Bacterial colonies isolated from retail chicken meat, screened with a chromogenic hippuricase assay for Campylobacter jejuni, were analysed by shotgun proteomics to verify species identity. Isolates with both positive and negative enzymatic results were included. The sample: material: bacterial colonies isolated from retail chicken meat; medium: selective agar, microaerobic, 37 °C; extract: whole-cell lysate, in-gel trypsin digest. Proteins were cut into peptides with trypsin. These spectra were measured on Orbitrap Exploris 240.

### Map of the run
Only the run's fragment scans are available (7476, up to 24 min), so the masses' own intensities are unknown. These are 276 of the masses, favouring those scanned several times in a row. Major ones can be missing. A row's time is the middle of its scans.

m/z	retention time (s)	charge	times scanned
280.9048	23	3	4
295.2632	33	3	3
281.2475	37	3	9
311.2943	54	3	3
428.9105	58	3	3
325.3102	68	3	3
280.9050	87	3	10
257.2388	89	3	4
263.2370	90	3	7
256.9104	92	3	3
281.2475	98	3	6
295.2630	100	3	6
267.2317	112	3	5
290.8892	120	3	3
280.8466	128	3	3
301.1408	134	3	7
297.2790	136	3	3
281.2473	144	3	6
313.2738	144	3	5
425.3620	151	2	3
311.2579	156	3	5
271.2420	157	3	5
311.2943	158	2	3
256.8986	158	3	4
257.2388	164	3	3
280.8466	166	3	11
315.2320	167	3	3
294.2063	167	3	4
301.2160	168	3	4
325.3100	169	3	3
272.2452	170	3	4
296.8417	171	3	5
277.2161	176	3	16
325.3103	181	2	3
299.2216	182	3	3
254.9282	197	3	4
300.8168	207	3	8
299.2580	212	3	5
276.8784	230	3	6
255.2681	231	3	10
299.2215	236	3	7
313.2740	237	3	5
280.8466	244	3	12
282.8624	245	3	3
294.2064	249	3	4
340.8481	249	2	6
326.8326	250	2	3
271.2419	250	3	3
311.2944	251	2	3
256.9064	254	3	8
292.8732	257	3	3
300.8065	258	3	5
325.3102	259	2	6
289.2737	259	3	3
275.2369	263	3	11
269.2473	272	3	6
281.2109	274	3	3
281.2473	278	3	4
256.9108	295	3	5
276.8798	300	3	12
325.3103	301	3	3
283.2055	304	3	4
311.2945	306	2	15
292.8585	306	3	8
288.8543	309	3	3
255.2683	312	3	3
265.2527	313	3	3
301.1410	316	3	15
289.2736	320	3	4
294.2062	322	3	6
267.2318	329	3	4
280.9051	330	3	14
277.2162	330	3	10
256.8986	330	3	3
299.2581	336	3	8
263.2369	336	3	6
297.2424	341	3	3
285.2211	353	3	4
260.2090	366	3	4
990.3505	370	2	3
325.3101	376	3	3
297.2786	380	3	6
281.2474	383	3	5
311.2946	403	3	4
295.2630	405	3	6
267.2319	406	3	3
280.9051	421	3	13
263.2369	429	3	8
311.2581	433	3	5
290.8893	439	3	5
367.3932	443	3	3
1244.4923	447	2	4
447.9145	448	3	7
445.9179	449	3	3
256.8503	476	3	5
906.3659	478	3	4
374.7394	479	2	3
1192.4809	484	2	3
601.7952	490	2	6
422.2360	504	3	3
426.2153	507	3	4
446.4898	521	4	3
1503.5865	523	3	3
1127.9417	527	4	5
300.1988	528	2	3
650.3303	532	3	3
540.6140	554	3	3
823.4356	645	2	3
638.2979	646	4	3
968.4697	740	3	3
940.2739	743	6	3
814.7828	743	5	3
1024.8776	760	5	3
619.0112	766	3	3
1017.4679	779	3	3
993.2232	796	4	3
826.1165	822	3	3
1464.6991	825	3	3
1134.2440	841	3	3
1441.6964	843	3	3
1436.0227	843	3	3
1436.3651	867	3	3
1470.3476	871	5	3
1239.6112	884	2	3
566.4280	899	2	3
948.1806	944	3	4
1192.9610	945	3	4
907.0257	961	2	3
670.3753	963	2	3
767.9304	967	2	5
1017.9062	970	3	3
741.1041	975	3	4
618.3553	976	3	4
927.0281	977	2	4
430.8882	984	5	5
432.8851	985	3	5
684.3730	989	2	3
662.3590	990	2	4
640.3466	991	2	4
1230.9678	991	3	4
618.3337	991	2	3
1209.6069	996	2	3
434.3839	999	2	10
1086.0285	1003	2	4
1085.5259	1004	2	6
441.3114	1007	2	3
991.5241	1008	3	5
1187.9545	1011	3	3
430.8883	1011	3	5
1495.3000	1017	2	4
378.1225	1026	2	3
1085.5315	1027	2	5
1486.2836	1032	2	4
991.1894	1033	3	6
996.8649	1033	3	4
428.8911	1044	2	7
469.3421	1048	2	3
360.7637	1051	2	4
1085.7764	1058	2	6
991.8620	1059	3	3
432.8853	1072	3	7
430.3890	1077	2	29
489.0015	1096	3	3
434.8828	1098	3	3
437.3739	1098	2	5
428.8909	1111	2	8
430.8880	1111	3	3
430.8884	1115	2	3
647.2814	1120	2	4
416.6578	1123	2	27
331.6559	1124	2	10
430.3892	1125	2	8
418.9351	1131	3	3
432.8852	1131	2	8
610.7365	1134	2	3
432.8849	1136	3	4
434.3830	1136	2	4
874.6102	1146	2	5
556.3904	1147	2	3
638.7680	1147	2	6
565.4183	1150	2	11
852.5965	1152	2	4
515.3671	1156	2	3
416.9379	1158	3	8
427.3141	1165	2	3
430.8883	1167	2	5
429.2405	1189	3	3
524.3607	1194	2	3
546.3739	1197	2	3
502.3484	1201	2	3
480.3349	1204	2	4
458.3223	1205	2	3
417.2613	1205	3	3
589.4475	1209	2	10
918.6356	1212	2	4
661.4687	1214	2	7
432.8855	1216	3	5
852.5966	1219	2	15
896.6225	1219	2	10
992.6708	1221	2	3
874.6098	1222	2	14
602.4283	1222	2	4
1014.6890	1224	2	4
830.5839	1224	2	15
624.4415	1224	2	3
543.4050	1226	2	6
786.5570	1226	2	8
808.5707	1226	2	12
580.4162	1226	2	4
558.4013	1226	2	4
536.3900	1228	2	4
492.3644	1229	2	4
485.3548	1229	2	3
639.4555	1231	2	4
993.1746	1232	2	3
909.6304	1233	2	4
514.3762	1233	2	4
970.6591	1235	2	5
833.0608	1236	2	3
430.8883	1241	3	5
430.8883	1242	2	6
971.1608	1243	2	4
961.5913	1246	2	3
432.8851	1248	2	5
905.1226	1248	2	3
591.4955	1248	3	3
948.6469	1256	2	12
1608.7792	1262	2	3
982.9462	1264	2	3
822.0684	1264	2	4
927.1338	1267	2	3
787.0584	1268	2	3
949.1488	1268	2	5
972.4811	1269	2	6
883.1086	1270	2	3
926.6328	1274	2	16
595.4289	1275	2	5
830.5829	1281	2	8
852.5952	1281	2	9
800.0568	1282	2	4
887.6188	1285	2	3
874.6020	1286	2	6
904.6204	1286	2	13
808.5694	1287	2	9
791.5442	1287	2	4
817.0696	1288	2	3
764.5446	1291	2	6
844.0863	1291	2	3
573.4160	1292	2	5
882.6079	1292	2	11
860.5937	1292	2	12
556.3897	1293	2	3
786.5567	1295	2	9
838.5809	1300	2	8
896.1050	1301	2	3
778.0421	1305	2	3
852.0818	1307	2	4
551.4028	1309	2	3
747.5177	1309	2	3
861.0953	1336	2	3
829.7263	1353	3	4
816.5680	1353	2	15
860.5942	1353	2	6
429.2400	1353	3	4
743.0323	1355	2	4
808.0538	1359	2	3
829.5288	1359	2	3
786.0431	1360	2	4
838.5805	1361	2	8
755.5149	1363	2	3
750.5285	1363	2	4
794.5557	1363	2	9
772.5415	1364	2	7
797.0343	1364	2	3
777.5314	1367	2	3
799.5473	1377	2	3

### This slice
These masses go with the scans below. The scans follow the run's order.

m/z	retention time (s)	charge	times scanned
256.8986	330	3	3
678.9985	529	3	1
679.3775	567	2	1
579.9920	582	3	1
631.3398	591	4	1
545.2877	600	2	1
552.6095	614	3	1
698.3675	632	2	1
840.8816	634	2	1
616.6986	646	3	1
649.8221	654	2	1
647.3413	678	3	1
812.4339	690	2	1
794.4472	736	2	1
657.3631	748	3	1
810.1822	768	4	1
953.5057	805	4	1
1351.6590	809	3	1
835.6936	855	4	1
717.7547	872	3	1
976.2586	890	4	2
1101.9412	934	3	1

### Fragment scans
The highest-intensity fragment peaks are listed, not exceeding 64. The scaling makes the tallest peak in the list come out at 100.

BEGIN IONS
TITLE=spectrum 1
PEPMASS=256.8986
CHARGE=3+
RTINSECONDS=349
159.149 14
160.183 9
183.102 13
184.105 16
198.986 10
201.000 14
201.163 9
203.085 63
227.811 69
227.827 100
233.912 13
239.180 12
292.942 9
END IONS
Candidate peptides: not identified

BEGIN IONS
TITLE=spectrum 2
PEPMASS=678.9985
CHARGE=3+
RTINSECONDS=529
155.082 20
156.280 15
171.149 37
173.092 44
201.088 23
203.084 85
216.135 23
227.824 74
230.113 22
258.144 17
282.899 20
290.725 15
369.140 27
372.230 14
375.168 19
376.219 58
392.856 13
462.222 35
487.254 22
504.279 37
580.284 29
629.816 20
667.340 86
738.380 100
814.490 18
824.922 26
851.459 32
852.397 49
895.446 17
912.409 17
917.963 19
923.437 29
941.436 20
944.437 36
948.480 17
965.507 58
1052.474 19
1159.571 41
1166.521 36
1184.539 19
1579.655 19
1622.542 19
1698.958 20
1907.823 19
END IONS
Candidate peptides:
* EAADVRNNAENLAYQTQK	0.99
Matched peaks: 376.219 [y3 +TQK], 504.279 [y4 +Q], 667.340 [y5 +Y], 738.380 [y6 +A], 851.459 [y7 +L], 965.507 [y8 +N], 824.922 [y14²⁺], 917.963 [y16²⁺ +AD], 201.088 [b2 +EA], 941.436 [b9], 1184.539 [b11 +EN], 258.144 [y2-NH3], 487.254 [y4-NH3], 948.480 [y8-NH3], 369.140 [b4-H2O], 852.397 [b8-H2O], 923.437 [b9-H2O], 462.222 [b9-H2O²⁺], 1052.474 [b10-H2O], 1166.521 [b11-H2O], 173.092 [a2], 230.113 [internal-QT]

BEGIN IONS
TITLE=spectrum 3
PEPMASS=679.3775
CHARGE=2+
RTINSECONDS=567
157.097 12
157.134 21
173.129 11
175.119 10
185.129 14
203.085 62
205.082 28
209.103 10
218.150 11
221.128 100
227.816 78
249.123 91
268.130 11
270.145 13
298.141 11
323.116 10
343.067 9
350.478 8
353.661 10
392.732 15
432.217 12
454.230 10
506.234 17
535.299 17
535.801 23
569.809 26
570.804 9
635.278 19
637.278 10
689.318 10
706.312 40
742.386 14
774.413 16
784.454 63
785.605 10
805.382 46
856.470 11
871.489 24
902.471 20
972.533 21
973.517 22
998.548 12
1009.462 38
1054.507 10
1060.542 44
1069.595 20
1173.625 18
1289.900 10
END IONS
Candidate peptides:
* AILSAQTQIEQR	0.99
Matched peaks: 175.119 [y1 +R], 432.217 [y3 +EQ], 774.413 [y6 +TQI], 902.471 [y7 +Q], 973.517 [y8 +A], 1060.542 [y9 +S], 1173.625 [y10 +L], 185.129 [b2 +AI], 157.134 [a2]

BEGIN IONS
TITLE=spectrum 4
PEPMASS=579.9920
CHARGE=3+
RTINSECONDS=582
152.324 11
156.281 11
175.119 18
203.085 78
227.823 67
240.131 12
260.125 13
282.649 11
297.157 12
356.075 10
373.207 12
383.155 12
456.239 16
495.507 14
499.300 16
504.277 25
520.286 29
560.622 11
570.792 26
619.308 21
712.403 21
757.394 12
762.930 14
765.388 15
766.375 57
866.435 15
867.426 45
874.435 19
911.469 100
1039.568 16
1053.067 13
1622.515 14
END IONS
Candidate peptides:
* GGVTSALIKPGSGNPIGGR	0.90
Matched peaks: 175.119 [y1 +R], 499.300 [y5], 757.394 [y8 +SGN], 911.469 [y10 +PG], 456.239 [y10²⁺], 1039.568 [y11 +K], 520.286 [y11²⁺], 712.403 [y15²⁺], 762.930 [y16²⁺ +T], 297.157 [b4-H2O], 260.125 [internal-TSA], 373.207 [internal-TSAL]

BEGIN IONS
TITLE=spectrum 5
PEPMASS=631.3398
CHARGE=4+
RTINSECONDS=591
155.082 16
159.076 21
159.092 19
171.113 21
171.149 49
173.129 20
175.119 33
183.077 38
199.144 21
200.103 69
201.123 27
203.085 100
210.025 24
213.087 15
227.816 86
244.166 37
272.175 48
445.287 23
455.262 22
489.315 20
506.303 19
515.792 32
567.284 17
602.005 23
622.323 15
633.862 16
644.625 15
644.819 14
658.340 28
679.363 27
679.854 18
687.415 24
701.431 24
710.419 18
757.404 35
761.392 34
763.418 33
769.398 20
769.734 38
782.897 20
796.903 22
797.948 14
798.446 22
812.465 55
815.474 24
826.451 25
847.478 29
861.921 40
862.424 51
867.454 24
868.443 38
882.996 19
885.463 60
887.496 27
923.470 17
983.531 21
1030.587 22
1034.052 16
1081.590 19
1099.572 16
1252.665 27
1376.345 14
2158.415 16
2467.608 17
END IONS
Candidate peptides:
* VVQETNSLTYRGYPVQELAAKR	0.90
Matched peaks: 175.119 [y1 +R], 445.287 [y4 +AAK], 687.415 [y6 +EL], 815.474 [y7 +Q], 506.303 [y9²⁺ +PV], 826.451 [y14²⁺], 882.996 [y15²⁺ +L], 983.531 [y17²⁺ +NS], 1034.052 [y18²⁺ +T], 199.144 [b2 +VV], 798.446 [y7-NH3], 171.149 [a2]

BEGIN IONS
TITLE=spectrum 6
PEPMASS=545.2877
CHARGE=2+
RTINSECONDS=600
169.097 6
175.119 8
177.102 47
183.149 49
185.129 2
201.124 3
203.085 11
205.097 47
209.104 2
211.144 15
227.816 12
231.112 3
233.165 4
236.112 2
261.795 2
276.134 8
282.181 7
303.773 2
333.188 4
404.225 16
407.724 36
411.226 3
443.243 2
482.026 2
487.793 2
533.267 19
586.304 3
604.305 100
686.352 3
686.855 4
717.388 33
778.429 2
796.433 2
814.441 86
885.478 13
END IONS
Candidate peptides:
* GFAPIAEATGR	0.99
Matched peaks: 175.119 [y1 +R], 333.188 [y3 +TG], 404.225 [y4 +A], 533.267 [y5 +E], 604.305 [y6 +A], 717.388 [y7 +I], 814.441 [y8 +P], 407.724 [y8²⁺], 885.478 [y9 +A], 443.243 [y9²⁺], 205.097 [b2 +GF], 276.134 [b3 +A], 686.352 [b7], 796.433 [y8-H2O], 177.102 [a2], 169.097 [internal-AP], 183.149 [internal-PI-CO], 185.129 [internal-IA], 211.144 [internal-PI], 282.181 [internal-API], 411.226 [internal-PIAE]

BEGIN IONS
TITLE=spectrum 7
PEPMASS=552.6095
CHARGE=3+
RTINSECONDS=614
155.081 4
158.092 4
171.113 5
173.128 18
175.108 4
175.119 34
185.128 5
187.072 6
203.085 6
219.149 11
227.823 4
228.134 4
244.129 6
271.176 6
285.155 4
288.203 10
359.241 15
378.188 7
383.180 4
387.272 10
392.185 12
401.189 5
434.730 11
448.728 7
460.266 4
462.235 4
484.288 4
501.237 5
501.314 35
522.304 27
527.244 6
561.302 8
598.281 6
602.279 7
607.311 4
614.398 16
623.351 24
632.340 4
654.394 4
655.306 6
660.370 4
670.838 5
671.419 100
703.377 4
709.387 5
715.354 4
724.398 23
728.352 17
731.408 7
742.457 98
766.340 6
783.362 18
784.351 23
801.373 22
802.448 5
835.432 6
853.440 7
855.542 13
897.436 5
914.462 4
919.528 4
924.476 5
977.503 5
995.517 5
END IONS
Candidate peptides:
* SIDQLSNFERQYR	0.60
Matched peaks: 175.119 [y1 +R], 670.838 [y10²⁺], 728.352 [y11²⁺ +D], 158.092 [y1-NH3], 173.128 [a2]

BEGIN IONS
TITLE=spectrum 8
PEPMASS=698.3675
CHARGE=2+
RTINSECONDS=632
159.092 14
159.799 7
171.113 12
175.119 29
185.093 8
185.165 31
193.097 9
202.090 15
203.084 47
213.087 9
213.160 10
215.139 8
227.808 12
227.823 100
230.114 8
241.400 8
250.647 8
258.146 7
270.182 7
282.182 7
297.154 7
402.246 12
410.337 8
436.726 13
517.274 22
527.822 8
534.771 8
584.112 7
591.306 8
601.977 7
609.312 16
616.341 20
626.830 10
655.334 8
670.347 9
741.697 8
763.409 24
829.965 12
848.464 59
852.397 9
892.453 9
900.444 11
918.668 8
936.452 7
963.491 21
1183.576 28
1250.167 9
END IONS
Candidate peptides:
* LVGYDPYITQAR	0.90
Matched peaks: 175.119 [y1 +R], 848.464 [y7], 963.491 [y8 +D], 1183.576 [y10 +GY], 213.160 [b2 +LV], 270.182 [b3 +G], 185.165 [a2]

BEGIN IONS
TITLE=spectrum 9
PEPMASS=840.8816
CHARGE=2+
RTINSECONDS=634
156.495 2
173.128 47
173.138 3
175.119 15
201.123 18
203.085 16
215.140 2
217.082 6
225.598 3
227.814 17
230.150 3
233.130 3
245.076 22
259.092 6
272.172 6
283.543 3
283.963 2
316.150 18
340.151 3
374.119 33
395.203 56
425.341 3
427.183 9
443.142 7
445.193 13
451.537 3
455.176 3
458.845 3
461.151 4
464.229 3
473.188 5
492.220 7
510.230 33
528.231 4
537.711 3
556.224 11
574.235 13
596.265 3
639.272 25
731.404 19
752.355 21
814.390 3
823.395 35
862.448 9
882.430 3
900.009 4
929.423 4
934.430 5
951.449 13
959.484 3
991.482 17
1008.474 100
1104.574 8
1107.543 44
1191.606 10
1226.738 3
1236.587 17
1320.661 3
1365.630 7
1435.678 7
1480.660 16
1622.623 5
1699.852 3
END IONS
Candidate peptides:
* SIDEEVGQAIEDGYR	0.90
Matched peaks: 175.119 [y1 +R], 395.203 [y3 +GY], 510.230 [y4 +D], 639.272 [y5 +E], 752.355 [y6 +I], 823.395 [y7 +A], 951.449 [y8 +Q], 1008.474 [y9 +G], 1107.543 [y10 +V], 1236.587 [y11 +E], 1365.630 [y12 +E], 1480.660 [y13 +D], 201.123 [b2 +SI], 316.150 [b3 +D], 445.193 [b4 +E], 574.235 [b5 +E], 929.423 [b9], 492.220 [y4-H2O], 934.430 [y8-NH3], 427.183 [b4-H2O], 556.224 [b5-H2O], 173.128 [a2], 217.082 [internal-DE-CO], 245.076 [internal-DE], 259.092 [internal-EE], 374.119 [internal-DEE], 473.188 [internal-DEEV]

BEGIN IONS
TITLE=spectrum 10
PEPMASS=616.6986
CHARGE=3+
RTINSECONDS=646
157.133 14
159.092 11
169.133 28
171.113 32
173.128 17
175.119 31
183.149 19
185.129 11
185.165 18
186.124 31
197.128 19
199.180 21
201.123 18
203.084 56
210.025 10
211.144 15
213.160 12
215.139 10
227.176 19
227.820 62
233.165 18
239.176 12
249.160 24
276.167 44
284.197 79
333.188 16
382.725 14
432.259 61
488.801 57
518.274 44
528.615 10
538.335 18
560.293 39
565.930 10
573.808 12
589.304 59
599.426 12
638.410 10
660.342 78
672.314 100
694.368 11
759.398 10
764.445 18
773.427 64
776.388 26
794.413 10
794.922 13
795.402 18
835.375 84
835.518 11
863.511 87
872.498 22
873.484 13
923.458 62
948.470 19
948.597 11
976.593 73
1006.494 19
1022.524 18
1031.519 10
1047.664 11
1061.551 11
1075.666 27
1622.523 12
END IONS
Candidate peptides:
* PQIRPTAVIVLAAGQGTR	0.98
Matched peaks: 175.119 [y1 +R], 276.167 [y2 +T], 333.188 [y3 +G], 518.274 [y5 +GQ], 589.304 [y6 +A], 660.342 [y7 +A], 773.427 [y8 +L], 872.498 [y9 +V], 764.445 [b7], 382.725 [b7²⁺], 863.511 [b8 +V], 432.259 [b8²⁺], 976.593 [b9 +I], 488.801 [b9²⁺], 1075.666 [b10 +V], 538.335 [b10²⁺], 835.518 [a8], 948.597 [a9], 1047.664 [a10], 284.197 [internal-AVI]

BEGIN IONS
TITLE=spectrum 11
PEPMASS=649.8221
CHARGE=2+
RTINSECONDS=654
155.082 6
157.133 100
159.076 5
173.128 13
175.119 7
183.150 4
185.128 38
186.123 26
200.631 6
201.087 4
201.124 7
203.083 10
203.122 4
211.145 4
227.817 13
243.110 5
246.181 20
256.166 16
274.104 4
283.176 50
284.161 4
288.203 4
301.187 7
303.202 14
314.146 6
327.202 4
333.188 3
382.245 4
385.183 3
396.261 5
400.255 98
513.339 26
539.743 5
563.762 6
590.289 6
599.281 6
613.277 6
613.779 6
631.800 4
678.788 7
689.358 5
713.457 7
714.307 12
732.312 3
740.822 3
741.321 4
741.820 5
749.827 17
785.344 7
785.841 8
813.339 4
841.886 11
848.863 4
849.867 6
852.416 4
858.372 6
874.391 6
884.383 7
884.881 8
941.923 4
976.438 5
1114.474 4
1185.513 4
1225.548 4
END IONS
Candidate peptides:
* FGLEYVAADGTR	0.90
Matched peaks: 175.119 [y1 +R], 333.188 [y3 +GT], 590.289 [y6 +AAD], 689.358 [y7 +V], 852.416 [y8 +Y]

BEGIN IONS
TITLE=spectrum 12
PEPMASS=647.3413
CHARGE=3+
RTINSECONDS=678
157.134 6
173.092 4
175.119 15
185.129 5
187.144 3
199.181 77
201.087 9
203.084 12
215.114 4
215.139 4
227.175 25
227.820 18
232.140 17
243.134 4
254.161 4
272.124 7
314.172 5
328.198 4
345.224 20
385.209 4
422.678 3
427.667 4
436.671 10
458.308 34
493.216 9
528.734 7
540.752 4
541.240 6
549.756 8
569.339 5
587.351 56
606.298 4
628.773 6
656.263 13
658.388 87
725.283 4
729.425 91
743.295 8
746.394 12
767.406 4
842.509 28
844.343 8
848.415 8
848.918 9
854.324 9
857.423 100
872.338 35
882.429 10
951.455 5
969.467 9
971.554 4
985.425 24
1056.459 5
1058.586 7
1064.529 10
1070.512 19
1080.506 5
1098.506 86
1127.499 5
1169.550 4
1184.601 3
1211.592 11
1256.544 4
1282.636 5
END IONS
Candidate peptides:
* IIPRDGDDSELAAELIGR	0.99
Matched peaks: 175.119 [y1 +R], 232.140 [y2 +G], 345.224 [y3 +I], 458.308 [y4 +L], 587.351 [y5 +E], 658.388 [y6 +A], 729.425 [y7 +A], 842.509 [y8 +L], 971.554 [y9 +E], 1058.586 [y10 +S], 857.423 [y16²⁺], 227.175 [b2 +II], 767.406 [b7], 882.429 [b8 +D], 969.467 [b9 +S], 1098.506 [b10 +E], 549.756 [b10²⁺], 1211.592 [b11 +L], 606.298 [b11²⁺], 1282.636 [b12 +A], 215.114 [y2-NH3], 328.198 [y3-NH3], 569.339 [y5-H2O], 848.415 [y16-H2O²⁺], 848.918 [y16-NH3²⁺], 951.455 [b9-H2O], 540.752 [b10-H2O²⁺], 541.240 [b10-NH3²⁺], 199.181 [a2], 1070.512 [a10], 157.134 [internal-LA-CO], 173.092 [internal-AE-CO], 185.129 [internal-LA], 201.087 [internal-AE], 215.139 [internal-EL-CO], 243.134 [internal-EL], 254.161 [internal-PR], 272.124 [internal-AAE], 314.172 [internal-ELA], 385.209 [internal-ELAA], 656.263 [internal-PRDGDD]

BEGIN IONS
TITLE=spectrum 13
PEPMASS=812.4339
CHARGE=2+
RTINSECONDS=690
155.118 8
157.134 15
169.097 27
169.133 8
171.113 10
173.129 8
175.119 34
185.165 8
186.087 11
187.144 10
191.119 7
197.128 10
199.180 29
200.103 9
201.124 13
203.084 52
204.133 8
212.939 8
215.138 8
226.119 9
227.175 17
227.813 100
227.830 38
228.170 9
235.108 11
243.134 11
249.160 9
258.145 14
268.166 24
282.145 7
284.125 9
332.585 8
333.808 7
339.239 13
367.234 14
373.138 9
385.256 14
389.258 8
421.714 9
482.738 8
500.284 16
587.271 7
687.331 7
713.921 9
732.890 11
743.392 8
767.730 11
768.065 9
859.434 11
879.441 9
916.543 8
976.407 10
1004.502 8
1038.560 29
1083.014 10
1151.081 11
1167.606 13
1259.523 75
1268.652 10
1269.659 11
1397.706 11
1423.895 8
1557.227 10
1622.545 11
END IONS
Candidate peptides:
* ILETEGGLPVDDLPR	0.99
Matched peaks: 175.119 [y1 +R], 385.256 [y3 +LP], 500.284 [y4 +D], 1038.560 [y10], 1167.606 [y11 +E], 1268.652 [y12 +T], 1397.706 [y13 +E], 227.175 [b2 +IL], 199.180 [a2], 1269.659 [y12 isotope]

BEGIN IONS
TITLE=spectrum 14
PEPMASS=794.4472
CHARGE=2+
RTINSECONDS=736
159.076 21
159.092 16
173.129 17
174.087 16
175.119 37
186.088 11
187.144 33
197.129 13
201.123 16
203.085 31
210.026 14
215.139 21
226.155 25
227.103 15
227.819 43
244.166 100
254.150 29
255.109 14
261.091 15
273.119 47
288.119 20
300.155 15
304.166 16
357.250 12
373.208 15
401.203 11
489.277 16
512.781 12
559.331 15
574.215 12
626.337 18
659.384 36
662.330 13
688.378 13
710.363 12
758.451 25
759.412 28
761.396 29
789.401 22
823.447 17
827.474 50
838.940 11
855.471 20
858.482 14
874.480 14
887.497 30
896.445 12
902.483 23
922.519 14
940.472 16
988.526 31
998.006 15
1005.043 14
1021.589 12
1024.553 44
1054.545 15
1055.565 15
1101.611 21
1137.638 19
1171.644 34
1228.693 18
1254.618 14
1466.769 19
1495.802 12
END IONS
Candidate peptides:
* VFGIGSSLPAGIASVGR	0.90
Matched peaks: 175.119 [y1 +R], 489.277 [y5], 659.384 [y7 +GI], 827.474 [y9 +PA], 1171.644 [y13], 304.166 [b3 +VFG]

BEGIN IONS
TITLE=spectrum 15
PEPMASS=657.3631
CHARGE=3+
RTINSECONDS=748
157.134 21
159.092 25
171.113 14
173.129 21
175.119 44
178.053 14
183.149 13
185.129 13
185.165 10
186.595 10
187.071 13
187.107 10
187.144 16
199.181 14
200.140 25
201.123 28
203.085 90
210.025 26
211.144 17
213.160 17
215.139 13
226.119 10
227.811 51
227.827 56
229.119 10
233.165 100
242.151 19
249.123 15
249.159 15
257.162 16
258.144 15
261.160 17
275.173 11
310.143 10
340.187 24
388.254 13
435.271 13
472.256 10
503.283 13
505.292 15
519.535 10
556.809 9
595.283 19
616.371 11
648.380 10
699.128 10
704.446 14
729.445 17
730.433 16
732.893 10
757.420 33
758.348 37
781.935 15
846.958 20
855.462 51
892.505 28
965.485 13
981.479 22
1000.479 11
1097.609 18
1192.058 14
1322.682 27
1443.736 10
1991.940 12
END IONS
Candidate peptides:
* FIFTERNGIYIIDLQK	0.99
Matched peaks: 275.173 [y2 +QK], 388.254 [y3 +L], 503.283 [y4 +D], 616.371 [y5 +I], 729.445 [y6 +I], 892.505 [y7 +Y], 781.935 [y13²⁺], 855.462 [y14²⁺ +F], 261.160 [b2 +FI], 965.485 [b8], 257.162 [y2-H2O], 258.144 [y2-NH3], 846.958 [y14-NH3²⁺], 233.165 [a2]

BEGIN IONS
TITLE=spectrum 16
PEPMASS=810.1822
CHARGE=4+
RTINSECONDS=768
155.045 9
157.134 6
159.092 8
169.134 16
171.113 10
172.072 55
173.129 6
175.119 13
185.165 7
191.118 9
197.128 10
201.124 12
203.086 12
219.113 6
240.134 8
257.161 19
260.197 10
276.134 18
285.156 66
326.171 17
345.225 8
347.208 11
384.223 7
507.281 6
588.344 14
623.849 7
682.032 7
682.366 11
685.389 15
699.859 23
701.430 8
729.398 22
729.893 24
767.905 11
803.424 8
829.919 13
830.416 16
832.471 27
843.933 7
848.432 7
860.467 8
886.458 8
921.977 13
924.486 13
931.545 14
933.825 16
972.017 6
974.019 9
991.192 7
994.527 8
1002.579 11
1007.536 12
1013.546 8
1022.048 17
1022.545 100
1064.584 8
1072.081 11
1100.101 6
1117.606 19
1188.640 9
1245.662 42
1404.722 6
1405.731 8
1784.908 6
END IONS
Candidate peptides:
* LGPTATAEDALALAEKLDPNAEPGRLTFVTR	0.60
Matched peaks: 175.119 [y1 +R], 623.849 [y11²⁺], 729.398 [y13²⁺ +PN], 972.017 [y17²⁺], 1007.536 [y18²⁺ +A], 171.113 [b2 +LG], 931.545 [y8-H2O], 767.905 [b16-H2O²⁺], 729.893 [y13²⁺ isotope]

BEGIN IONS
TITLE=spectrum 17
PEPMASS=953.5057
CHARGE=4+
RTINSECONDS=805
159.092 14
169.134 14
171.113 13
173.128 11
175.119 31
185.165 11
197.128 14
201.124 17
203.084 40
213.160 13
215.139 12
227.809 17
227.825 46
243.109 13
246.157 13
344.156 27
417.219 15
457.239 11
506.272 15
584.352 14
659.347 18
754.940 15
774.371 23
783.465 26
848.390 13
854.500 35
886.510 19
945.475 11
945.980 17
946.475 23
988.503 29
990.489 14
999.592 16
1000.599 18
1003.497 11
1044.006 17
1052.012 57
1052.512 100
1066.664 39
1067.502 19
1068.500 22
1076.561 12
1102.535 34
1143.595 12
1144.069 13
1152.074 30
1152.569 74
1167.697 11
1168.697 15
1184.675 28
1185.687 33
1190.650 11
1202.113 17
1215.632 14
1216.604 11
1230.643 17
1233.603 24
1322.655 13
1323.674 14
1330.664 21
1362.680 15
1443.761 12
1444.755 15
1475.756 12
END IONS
Candidate peptides:
* KAILEDLAVLTGGQVVTPDMGMKLDQVTLDELGNAR	0.99
Matched peaks: 175.119 [y1 +R], 246.157 [y2 +A], 417.219 [y4 +GN], 659.347 [y6 +EL], 774.371 [y7 +D], 988.503 [y9 +TL], 1215.632 [y11 +QV], 1330.664 [y12 +D], 1443.761 [y13 +L], 945.980 [y17²⁺], 1003.497 [y18²⁺ +D], 1052.012 [y19²⁺ +P], 1102.535 [y20²⁺ +T], 1152.074 [y21²⁺ +V], 1322.655 [y25²⁺], 783.465 [b7], 854.500 [b8 +A], 1066.664 [b10 +VL], 1167.697 [b11 +T], 584.352 [b11²⁺], 754.940 [b15²⁺], 243.109 [internal-GGQ], 344.156 [internal-TGGQ], 946.475 [y17²⁺ isotope], 1052.512 [y19²⁺ isotope], 1152.569 [y21²⁺ isotope], 1168.697 [b11 isotope], 1444.755 [y13 isotope]

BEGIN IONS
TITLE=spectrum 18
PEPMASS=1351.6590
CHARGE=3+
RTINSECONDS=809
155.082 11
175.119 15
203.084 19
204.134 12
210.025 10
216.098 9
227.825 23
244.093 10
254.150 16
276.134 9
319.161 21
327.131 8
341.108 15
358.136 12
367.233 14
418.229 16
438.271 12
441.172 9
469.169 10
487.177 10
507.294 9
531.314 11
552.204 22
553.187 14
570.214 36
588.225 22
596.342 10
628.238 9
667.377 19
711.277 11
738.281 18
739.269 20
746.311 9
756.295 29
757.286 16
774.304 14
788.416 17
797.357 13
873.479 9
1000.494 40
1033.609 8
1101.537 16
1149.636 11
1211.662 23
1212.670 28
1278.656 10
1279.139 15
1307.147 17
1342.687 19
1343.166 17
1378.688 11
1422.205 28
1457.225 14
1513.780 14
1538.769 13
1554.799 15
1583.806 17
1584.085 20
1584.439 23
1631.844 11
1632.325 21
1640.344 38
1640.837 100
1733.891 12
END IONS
Candidate peptides:
* ENDQTWPGVLASAAGPIVDEDVFSPDKLTPDQEIVDGK	0.90
Matched peaks: 204.134 [y2 +GK], 319.161 [y3 +D], 418.229 [y4 +V], 531.314 [y5 +I], 788.416 [y7 +QE], 1000.494 [y9 +PD], 1101.537 [y10 +T], 1554.799 [y14], 1307.147 [y24²⁺], 1457.225 [y28²⁺], 1513.780 [y29²⁺ +L], 1640.344 [y32²⁺ +PGV], 244.093 [b2 +EN], 487.177 [b4 +DQ], 588.225 [b5 +T], 774.304 [b6 +W], 341.108 [b3-H2O], 469.169 [b4-H2O], 570.214 [b5-H2O], 756.295 [b6-H2O], 757.286 [b6-NH3], 216.098 [a2], 746.311 [a6], 254.150 [internal-PGV], 358.136 [internal-NDQ], 367.233 [internal-PGVL], 438.271 [internal-PGVLA], 1640.837 [y32²⁺ isotope]

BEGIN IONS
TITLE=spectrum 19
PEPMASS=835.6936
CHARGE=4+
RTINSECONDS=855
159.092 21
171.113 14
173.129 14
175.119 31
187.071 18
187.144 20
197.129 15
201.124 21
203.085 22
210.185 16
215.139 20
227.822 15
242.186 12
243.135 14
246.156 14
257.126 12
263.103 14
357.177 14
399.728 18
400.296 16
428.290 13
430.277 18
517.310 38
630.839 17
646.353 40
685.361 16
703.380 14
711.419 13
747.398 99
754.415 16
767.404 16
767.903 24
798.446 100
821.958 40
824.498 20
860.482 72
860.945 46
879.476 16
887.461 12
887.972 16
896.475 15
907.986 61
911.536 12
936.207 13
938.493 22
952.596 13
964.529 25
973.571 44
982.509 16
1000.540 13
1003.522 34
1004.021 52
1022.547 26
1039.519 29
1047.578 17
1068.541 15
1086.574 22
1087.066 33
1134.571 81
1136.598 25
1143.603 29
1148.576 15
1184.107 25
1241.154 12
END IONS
Candidate peptides:
* VRVQEVLKQFYNAESVDFDVLLTESALAR	0.99
Matched peaks: 175.119 [y1 +R], 246.156 [y2 +A], 430.277 [y4 +AL], 517.310 [y5 +S], 646.353 [y6 +E], 747.398 [y7 +T], 860.482 [y8 +L], 973.571 [y9 +L], 711.419 [b6], 824.498 [b7 +L], 952.596 [b8 +K], 896.475 [b15²⁺], 1003.522 [b17²⁺ +VD], 1134.571 [b19²⁺ +FD], 1184.107 [b20²⁺ +V], 887.461 [b15-H2O²⁺], 1068.541 [b18-NH3²⁺], 357.177 [internal-VQE], 1004.021 [b17²⁺ isotope]

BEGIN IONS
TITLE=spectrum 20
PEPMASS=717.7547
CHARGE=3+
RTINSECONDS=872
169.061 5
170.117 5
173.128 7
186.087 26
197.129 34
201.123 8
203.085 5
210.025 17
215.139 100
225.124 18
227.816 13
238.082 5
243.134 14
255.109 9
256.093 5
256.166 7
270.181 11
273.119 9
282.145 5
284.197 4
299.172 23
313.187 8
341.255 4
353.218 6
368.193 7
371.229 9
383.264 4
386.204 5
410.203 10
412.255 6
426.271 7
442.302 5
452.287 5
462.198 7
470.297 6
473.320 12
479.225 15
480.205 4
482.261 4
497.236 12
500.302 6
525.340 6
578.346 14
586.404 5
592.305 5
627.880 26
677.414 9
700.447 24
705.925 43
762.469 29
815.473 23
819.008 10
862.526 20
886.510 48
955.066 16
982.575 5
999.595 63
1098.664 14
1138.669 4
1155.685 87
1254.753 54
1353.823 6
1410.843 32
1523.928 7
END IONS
Candidate peptides:
* EIGQSLLGVVGVLADNLGLRK	0.99
Matched peaks: 473.320 [y4], 586.404 [y5 +L], 700.447 [y6 +N], 815.473 [y7 +D], 886.510 [y8 +A], 999.595 [y9 +L], 500.302 [y9²⁺], 1098.664 [y10 +V], 1155.685 [y11 +G], 578.346 [y11²⁺], 1254.753 [y12 +V], 627.880 [y12²⁺], 1353.823 [y13 +V], 677.414 [y13²⁺], 1410.843 [y14 +G], 705.925 [y14²⁺], 1523.928 [y15 +L], 762.469 [y15²⁺], 819.008 [y16²⁺ +L], 862.526 [y17²⁺ +S], 955.066 [y19²⁺ +GQ], 243.134 [b2 +EI], 982.575 [y9-NH3], 225.124 [b2-H2O], 282.145 [b3-H2O], 410.203 [b4-H2O], 497.236 [b5-H2O], 215.139 [a2], 173.128 [internal-SL-CO], 186.087 [internal-GQ], 201.123 [internal-SL], 255.109 [internal-GQS-H2O], 256.166 [internal-GVV], 270.181 [internal-LGV], 273.119 [internal-GQS], 284.197 [internal-LLG], 299.172 [internal-IGQ], 313.187 [internal-GVVG], 371.229 [internal-SLLG], 383.264 [internal-LLGV], 386.204 [internal-IGQS]

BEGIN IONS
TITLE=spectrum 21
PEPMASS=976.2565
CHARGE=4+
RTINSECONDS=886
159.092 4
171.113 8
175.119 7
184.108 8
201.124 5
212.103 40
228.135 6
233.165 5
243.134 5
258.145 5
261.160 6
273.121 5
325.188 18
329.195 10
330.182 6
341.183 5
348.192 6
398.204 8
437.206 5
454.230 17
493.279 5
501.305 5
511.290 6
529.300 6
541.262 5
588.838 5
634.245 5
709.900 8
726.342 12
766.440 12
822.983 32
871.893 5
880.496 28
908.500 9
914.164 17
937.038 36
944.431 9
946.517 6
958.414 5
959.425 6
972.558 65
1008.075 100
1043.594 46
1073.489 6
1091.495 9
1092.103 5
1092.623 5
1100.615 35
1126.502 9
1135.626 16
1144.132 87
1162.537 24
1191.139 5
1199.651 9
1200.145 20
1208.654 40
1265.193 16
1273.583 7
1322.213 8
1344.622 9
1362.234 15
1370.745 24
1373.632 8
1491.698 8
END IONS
Candidate peptides:
* GLSTGLGDEGGFAPNLESNAAALDLILEAIEIAGHRPGR	0.99
Matched peaks: 175.119 [y1 +R], 329.195 [y3 +PG], 588.838 [y11²⁺], 709.900 [y13²⁺ +LE], 766.440 [y14²⁺ +I], 822.983 [y15²⁺ +L], 880.496 [y16²⁺ +D], 937.038 [y17²⁺ +L], 972.558 [y18²⁺ +A], 1008.075 [y19²⁺ +A], 1043.594 [y20²⁺ +A], 1100.615 [y21²⁺ +N], 1144.132 [y22²⁺ +S], 1208.654 [y23²⁺ +E], 1265.193 [y24²⁺ +L], 1322.213 [y25²⁺ +N], 1370.745 [y26²⁺ +P], 914.164 [y26³⁺], 171.113 [b2 +GL], 258.145 [b3 +S], 529.300 [b6 +TGL], 944.431 [b11], 1091.495 [b12 +F], 1162.537 [b13 +A], 1373.632 [b15 +PN], 1092.103 [y21-NH3²⁺], 1135.626 [y22-NH3²⁺], 1199.651 [y23-H2O²⁺], 1200.145 [y23-NH3²⁺], 1362.234 [y26-NH3²⁺], 341.183 [b4-H2O], 398.204 [b5-H2O], 1073.489 [b12-H2O], 501.305 [a6], 184.108 [internal-PN-CO], 201.124 [internal-LS], 212.103 [internal-PN], 228.135 [internal-NL], 243.134 [internal-LE], 273.121 [internal-SNA], 325.188 [internal-PNL], 454.230 [internal-PNLE], 541.262 [internal-PNLES]

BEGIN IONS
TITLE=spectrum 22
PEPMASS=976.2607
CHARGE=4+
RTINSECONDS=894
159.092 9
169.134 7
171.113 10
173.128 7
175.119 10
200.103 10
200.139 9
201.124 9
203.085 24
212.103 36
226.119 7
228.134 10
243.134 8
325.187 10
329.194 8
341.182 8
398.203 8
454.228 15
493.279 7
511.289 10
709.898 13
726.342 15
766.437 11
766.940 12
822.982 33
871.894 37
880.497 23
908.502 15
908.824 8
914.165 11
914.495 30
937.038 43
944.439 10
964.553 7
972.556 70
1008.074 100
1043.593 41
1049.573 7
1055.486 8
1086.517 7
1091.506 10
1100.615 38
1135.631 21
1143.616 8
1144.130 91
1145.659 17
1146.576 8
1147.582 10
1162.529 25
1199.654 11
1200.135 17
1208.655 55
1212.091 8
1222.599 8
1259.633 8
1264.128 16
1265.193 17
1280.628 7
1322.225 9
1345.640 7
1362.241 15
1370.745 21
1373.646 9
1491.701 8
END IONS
The same precursor as scan 21 and at about the same time. Shared peaks include scan 21's y20²⁺, y21²⁺, y22²⁺, y23²⁺, y24²⁺, y25²⁺, y26²⁺ and y26³⁺.
Candidate peptides:
* GLSTGLGDEGGFAPNLESNAAALDLILEAIEIAGHRPGR	0.99
Matched peaks: 175.119 [y1 +R], 329.194 [y3 +PG], 709.898 [y13²⁺], 766.437 [y14²⁺ +I], 822.982 [y15²⁺ +L], 880.497 [y16²⁺ +D], 937.038 [y17²⁺ +L], 972.556 [y18²⁺ +A], 1008.074 [y19²⁺ +A], 1043.593 [y20²⁺ +A], 1100.615 [y21²⁺ +N], 1144.130 [y22²⁺ +S], 1208.655 [y23²⁺ +E], 1265.193 [y24²⁺ +L], 1322.225 [y25²⁺ +N], 1370.745 [y26²⁺ +P], 914.165 [y26³⁺], 171.113 [b2 +GL], 944.439 [b11], 1091.506 [b12 +F], 1162.529 [b13 +A], 1373.646 [b15 +PN], 1199.654 [y23-H2O²⁺], 1200.135 [y23-NH3²⁺], 1362.241 [y26-NH3²⁺], 341.182 [b4-H2O], 398.203 [b5-H2O], 1345.640 [a15], 173.128 [internal-LS-CO], 200.139 [internal-NL-CO], 201.124 [internal-LS], 212.103 [internal-PN], 228.134 [internal-NL], 243.134 [internal-LE], 325.187 [internal-PNL], 454.228 [internal-PNLE], 766.940 [y14²⁺ isotope], 914.495 [y26³⁺ isotope]

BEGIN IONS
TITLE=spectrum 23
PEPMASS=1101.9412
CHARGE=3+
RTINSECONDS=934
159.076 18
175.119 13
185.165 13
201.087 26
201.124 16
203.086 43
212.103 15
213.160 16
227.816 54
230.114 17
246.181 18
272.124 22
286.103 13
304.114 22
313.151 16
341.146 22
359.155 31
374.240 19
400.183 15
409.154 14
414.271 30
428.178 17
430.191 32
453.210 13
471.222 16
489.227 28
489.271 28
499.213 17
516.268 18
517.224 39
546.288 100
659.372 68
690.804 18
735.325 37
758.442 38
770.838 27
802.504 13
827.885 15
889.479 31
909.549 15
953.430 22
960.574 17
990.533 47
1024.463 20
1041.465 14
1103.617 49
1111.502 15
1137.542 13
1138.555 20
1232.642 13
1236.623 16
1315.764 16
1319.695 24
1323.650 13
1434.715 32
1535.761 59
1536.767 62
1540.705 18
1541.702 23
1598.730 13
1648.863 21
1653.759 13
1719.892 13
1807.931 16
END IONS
Candidate peptides:
* VIEAGNLLVIPTDTVYGIAADAFSASAVTALLK	0.60
* MRTVGMILSAIIGAVVGAGLMVLMSRVVESSR	0.10
The evidence is split between these peptides.
Matched peaks (top candidate): 802.504 [y8], 960.574 [y10 +SA], 213.160 [b2 +VI], 909.549 [b9], 185.165 [a2]

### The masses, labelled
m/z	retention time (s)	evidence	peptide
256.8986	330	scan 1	unknown
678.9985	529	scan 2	EAADVRNNAENLAYQTQK
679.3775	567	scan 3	AILSAQTQIEQR
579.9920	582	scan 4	GGVTSALIKPGSGNPIGGR
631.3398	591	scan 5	VVQETNSLTYRGYPVQELAAKR
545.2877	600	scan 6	GFAPIAEATGR
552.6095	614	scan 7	SIDQLSNFERQYR (uncertain)
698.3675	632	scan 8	LVGYDPYITQAR
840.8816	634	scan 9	SIDEEVGQAIEDGYR
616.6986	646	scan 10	PQIRPTAVIVLAAGQGTR
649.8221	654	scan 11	FGLEYVAADGTR
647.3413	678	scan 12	IIPRDGDDSELAAELIGR
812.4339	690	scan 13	ILETEGGLPVDDLPR
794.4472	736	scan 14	VFGIGSSLPAGIASVGR
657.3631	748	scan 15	FIFTERNGIYIIDLQK
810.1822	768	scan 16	LGPTATAEDALALAEKLDPNAEPGRLTFVTR (uncertain)
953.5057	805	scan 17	KAILEDLAVLTGGQVVTPDMGMKLDQVTLDELGNAR
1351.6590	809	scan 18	ENDQTWPGVLASAAGPIVDEDVFSPDKLTPDQEIVDGK
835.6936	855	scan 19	VRVQEVLKQFYNAESVDFDVLLTESALAR
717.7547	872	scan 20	EIGQSLLGVVGVLADNLGLRK
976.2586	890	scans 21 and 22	GLSTGLGDEGGFAPNLESNAAALDLILEAIEIAGHRPGR
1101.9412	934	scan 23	VIEAGNLLVIPTDTVYGIAADAFSASAVTALLK (uncertain)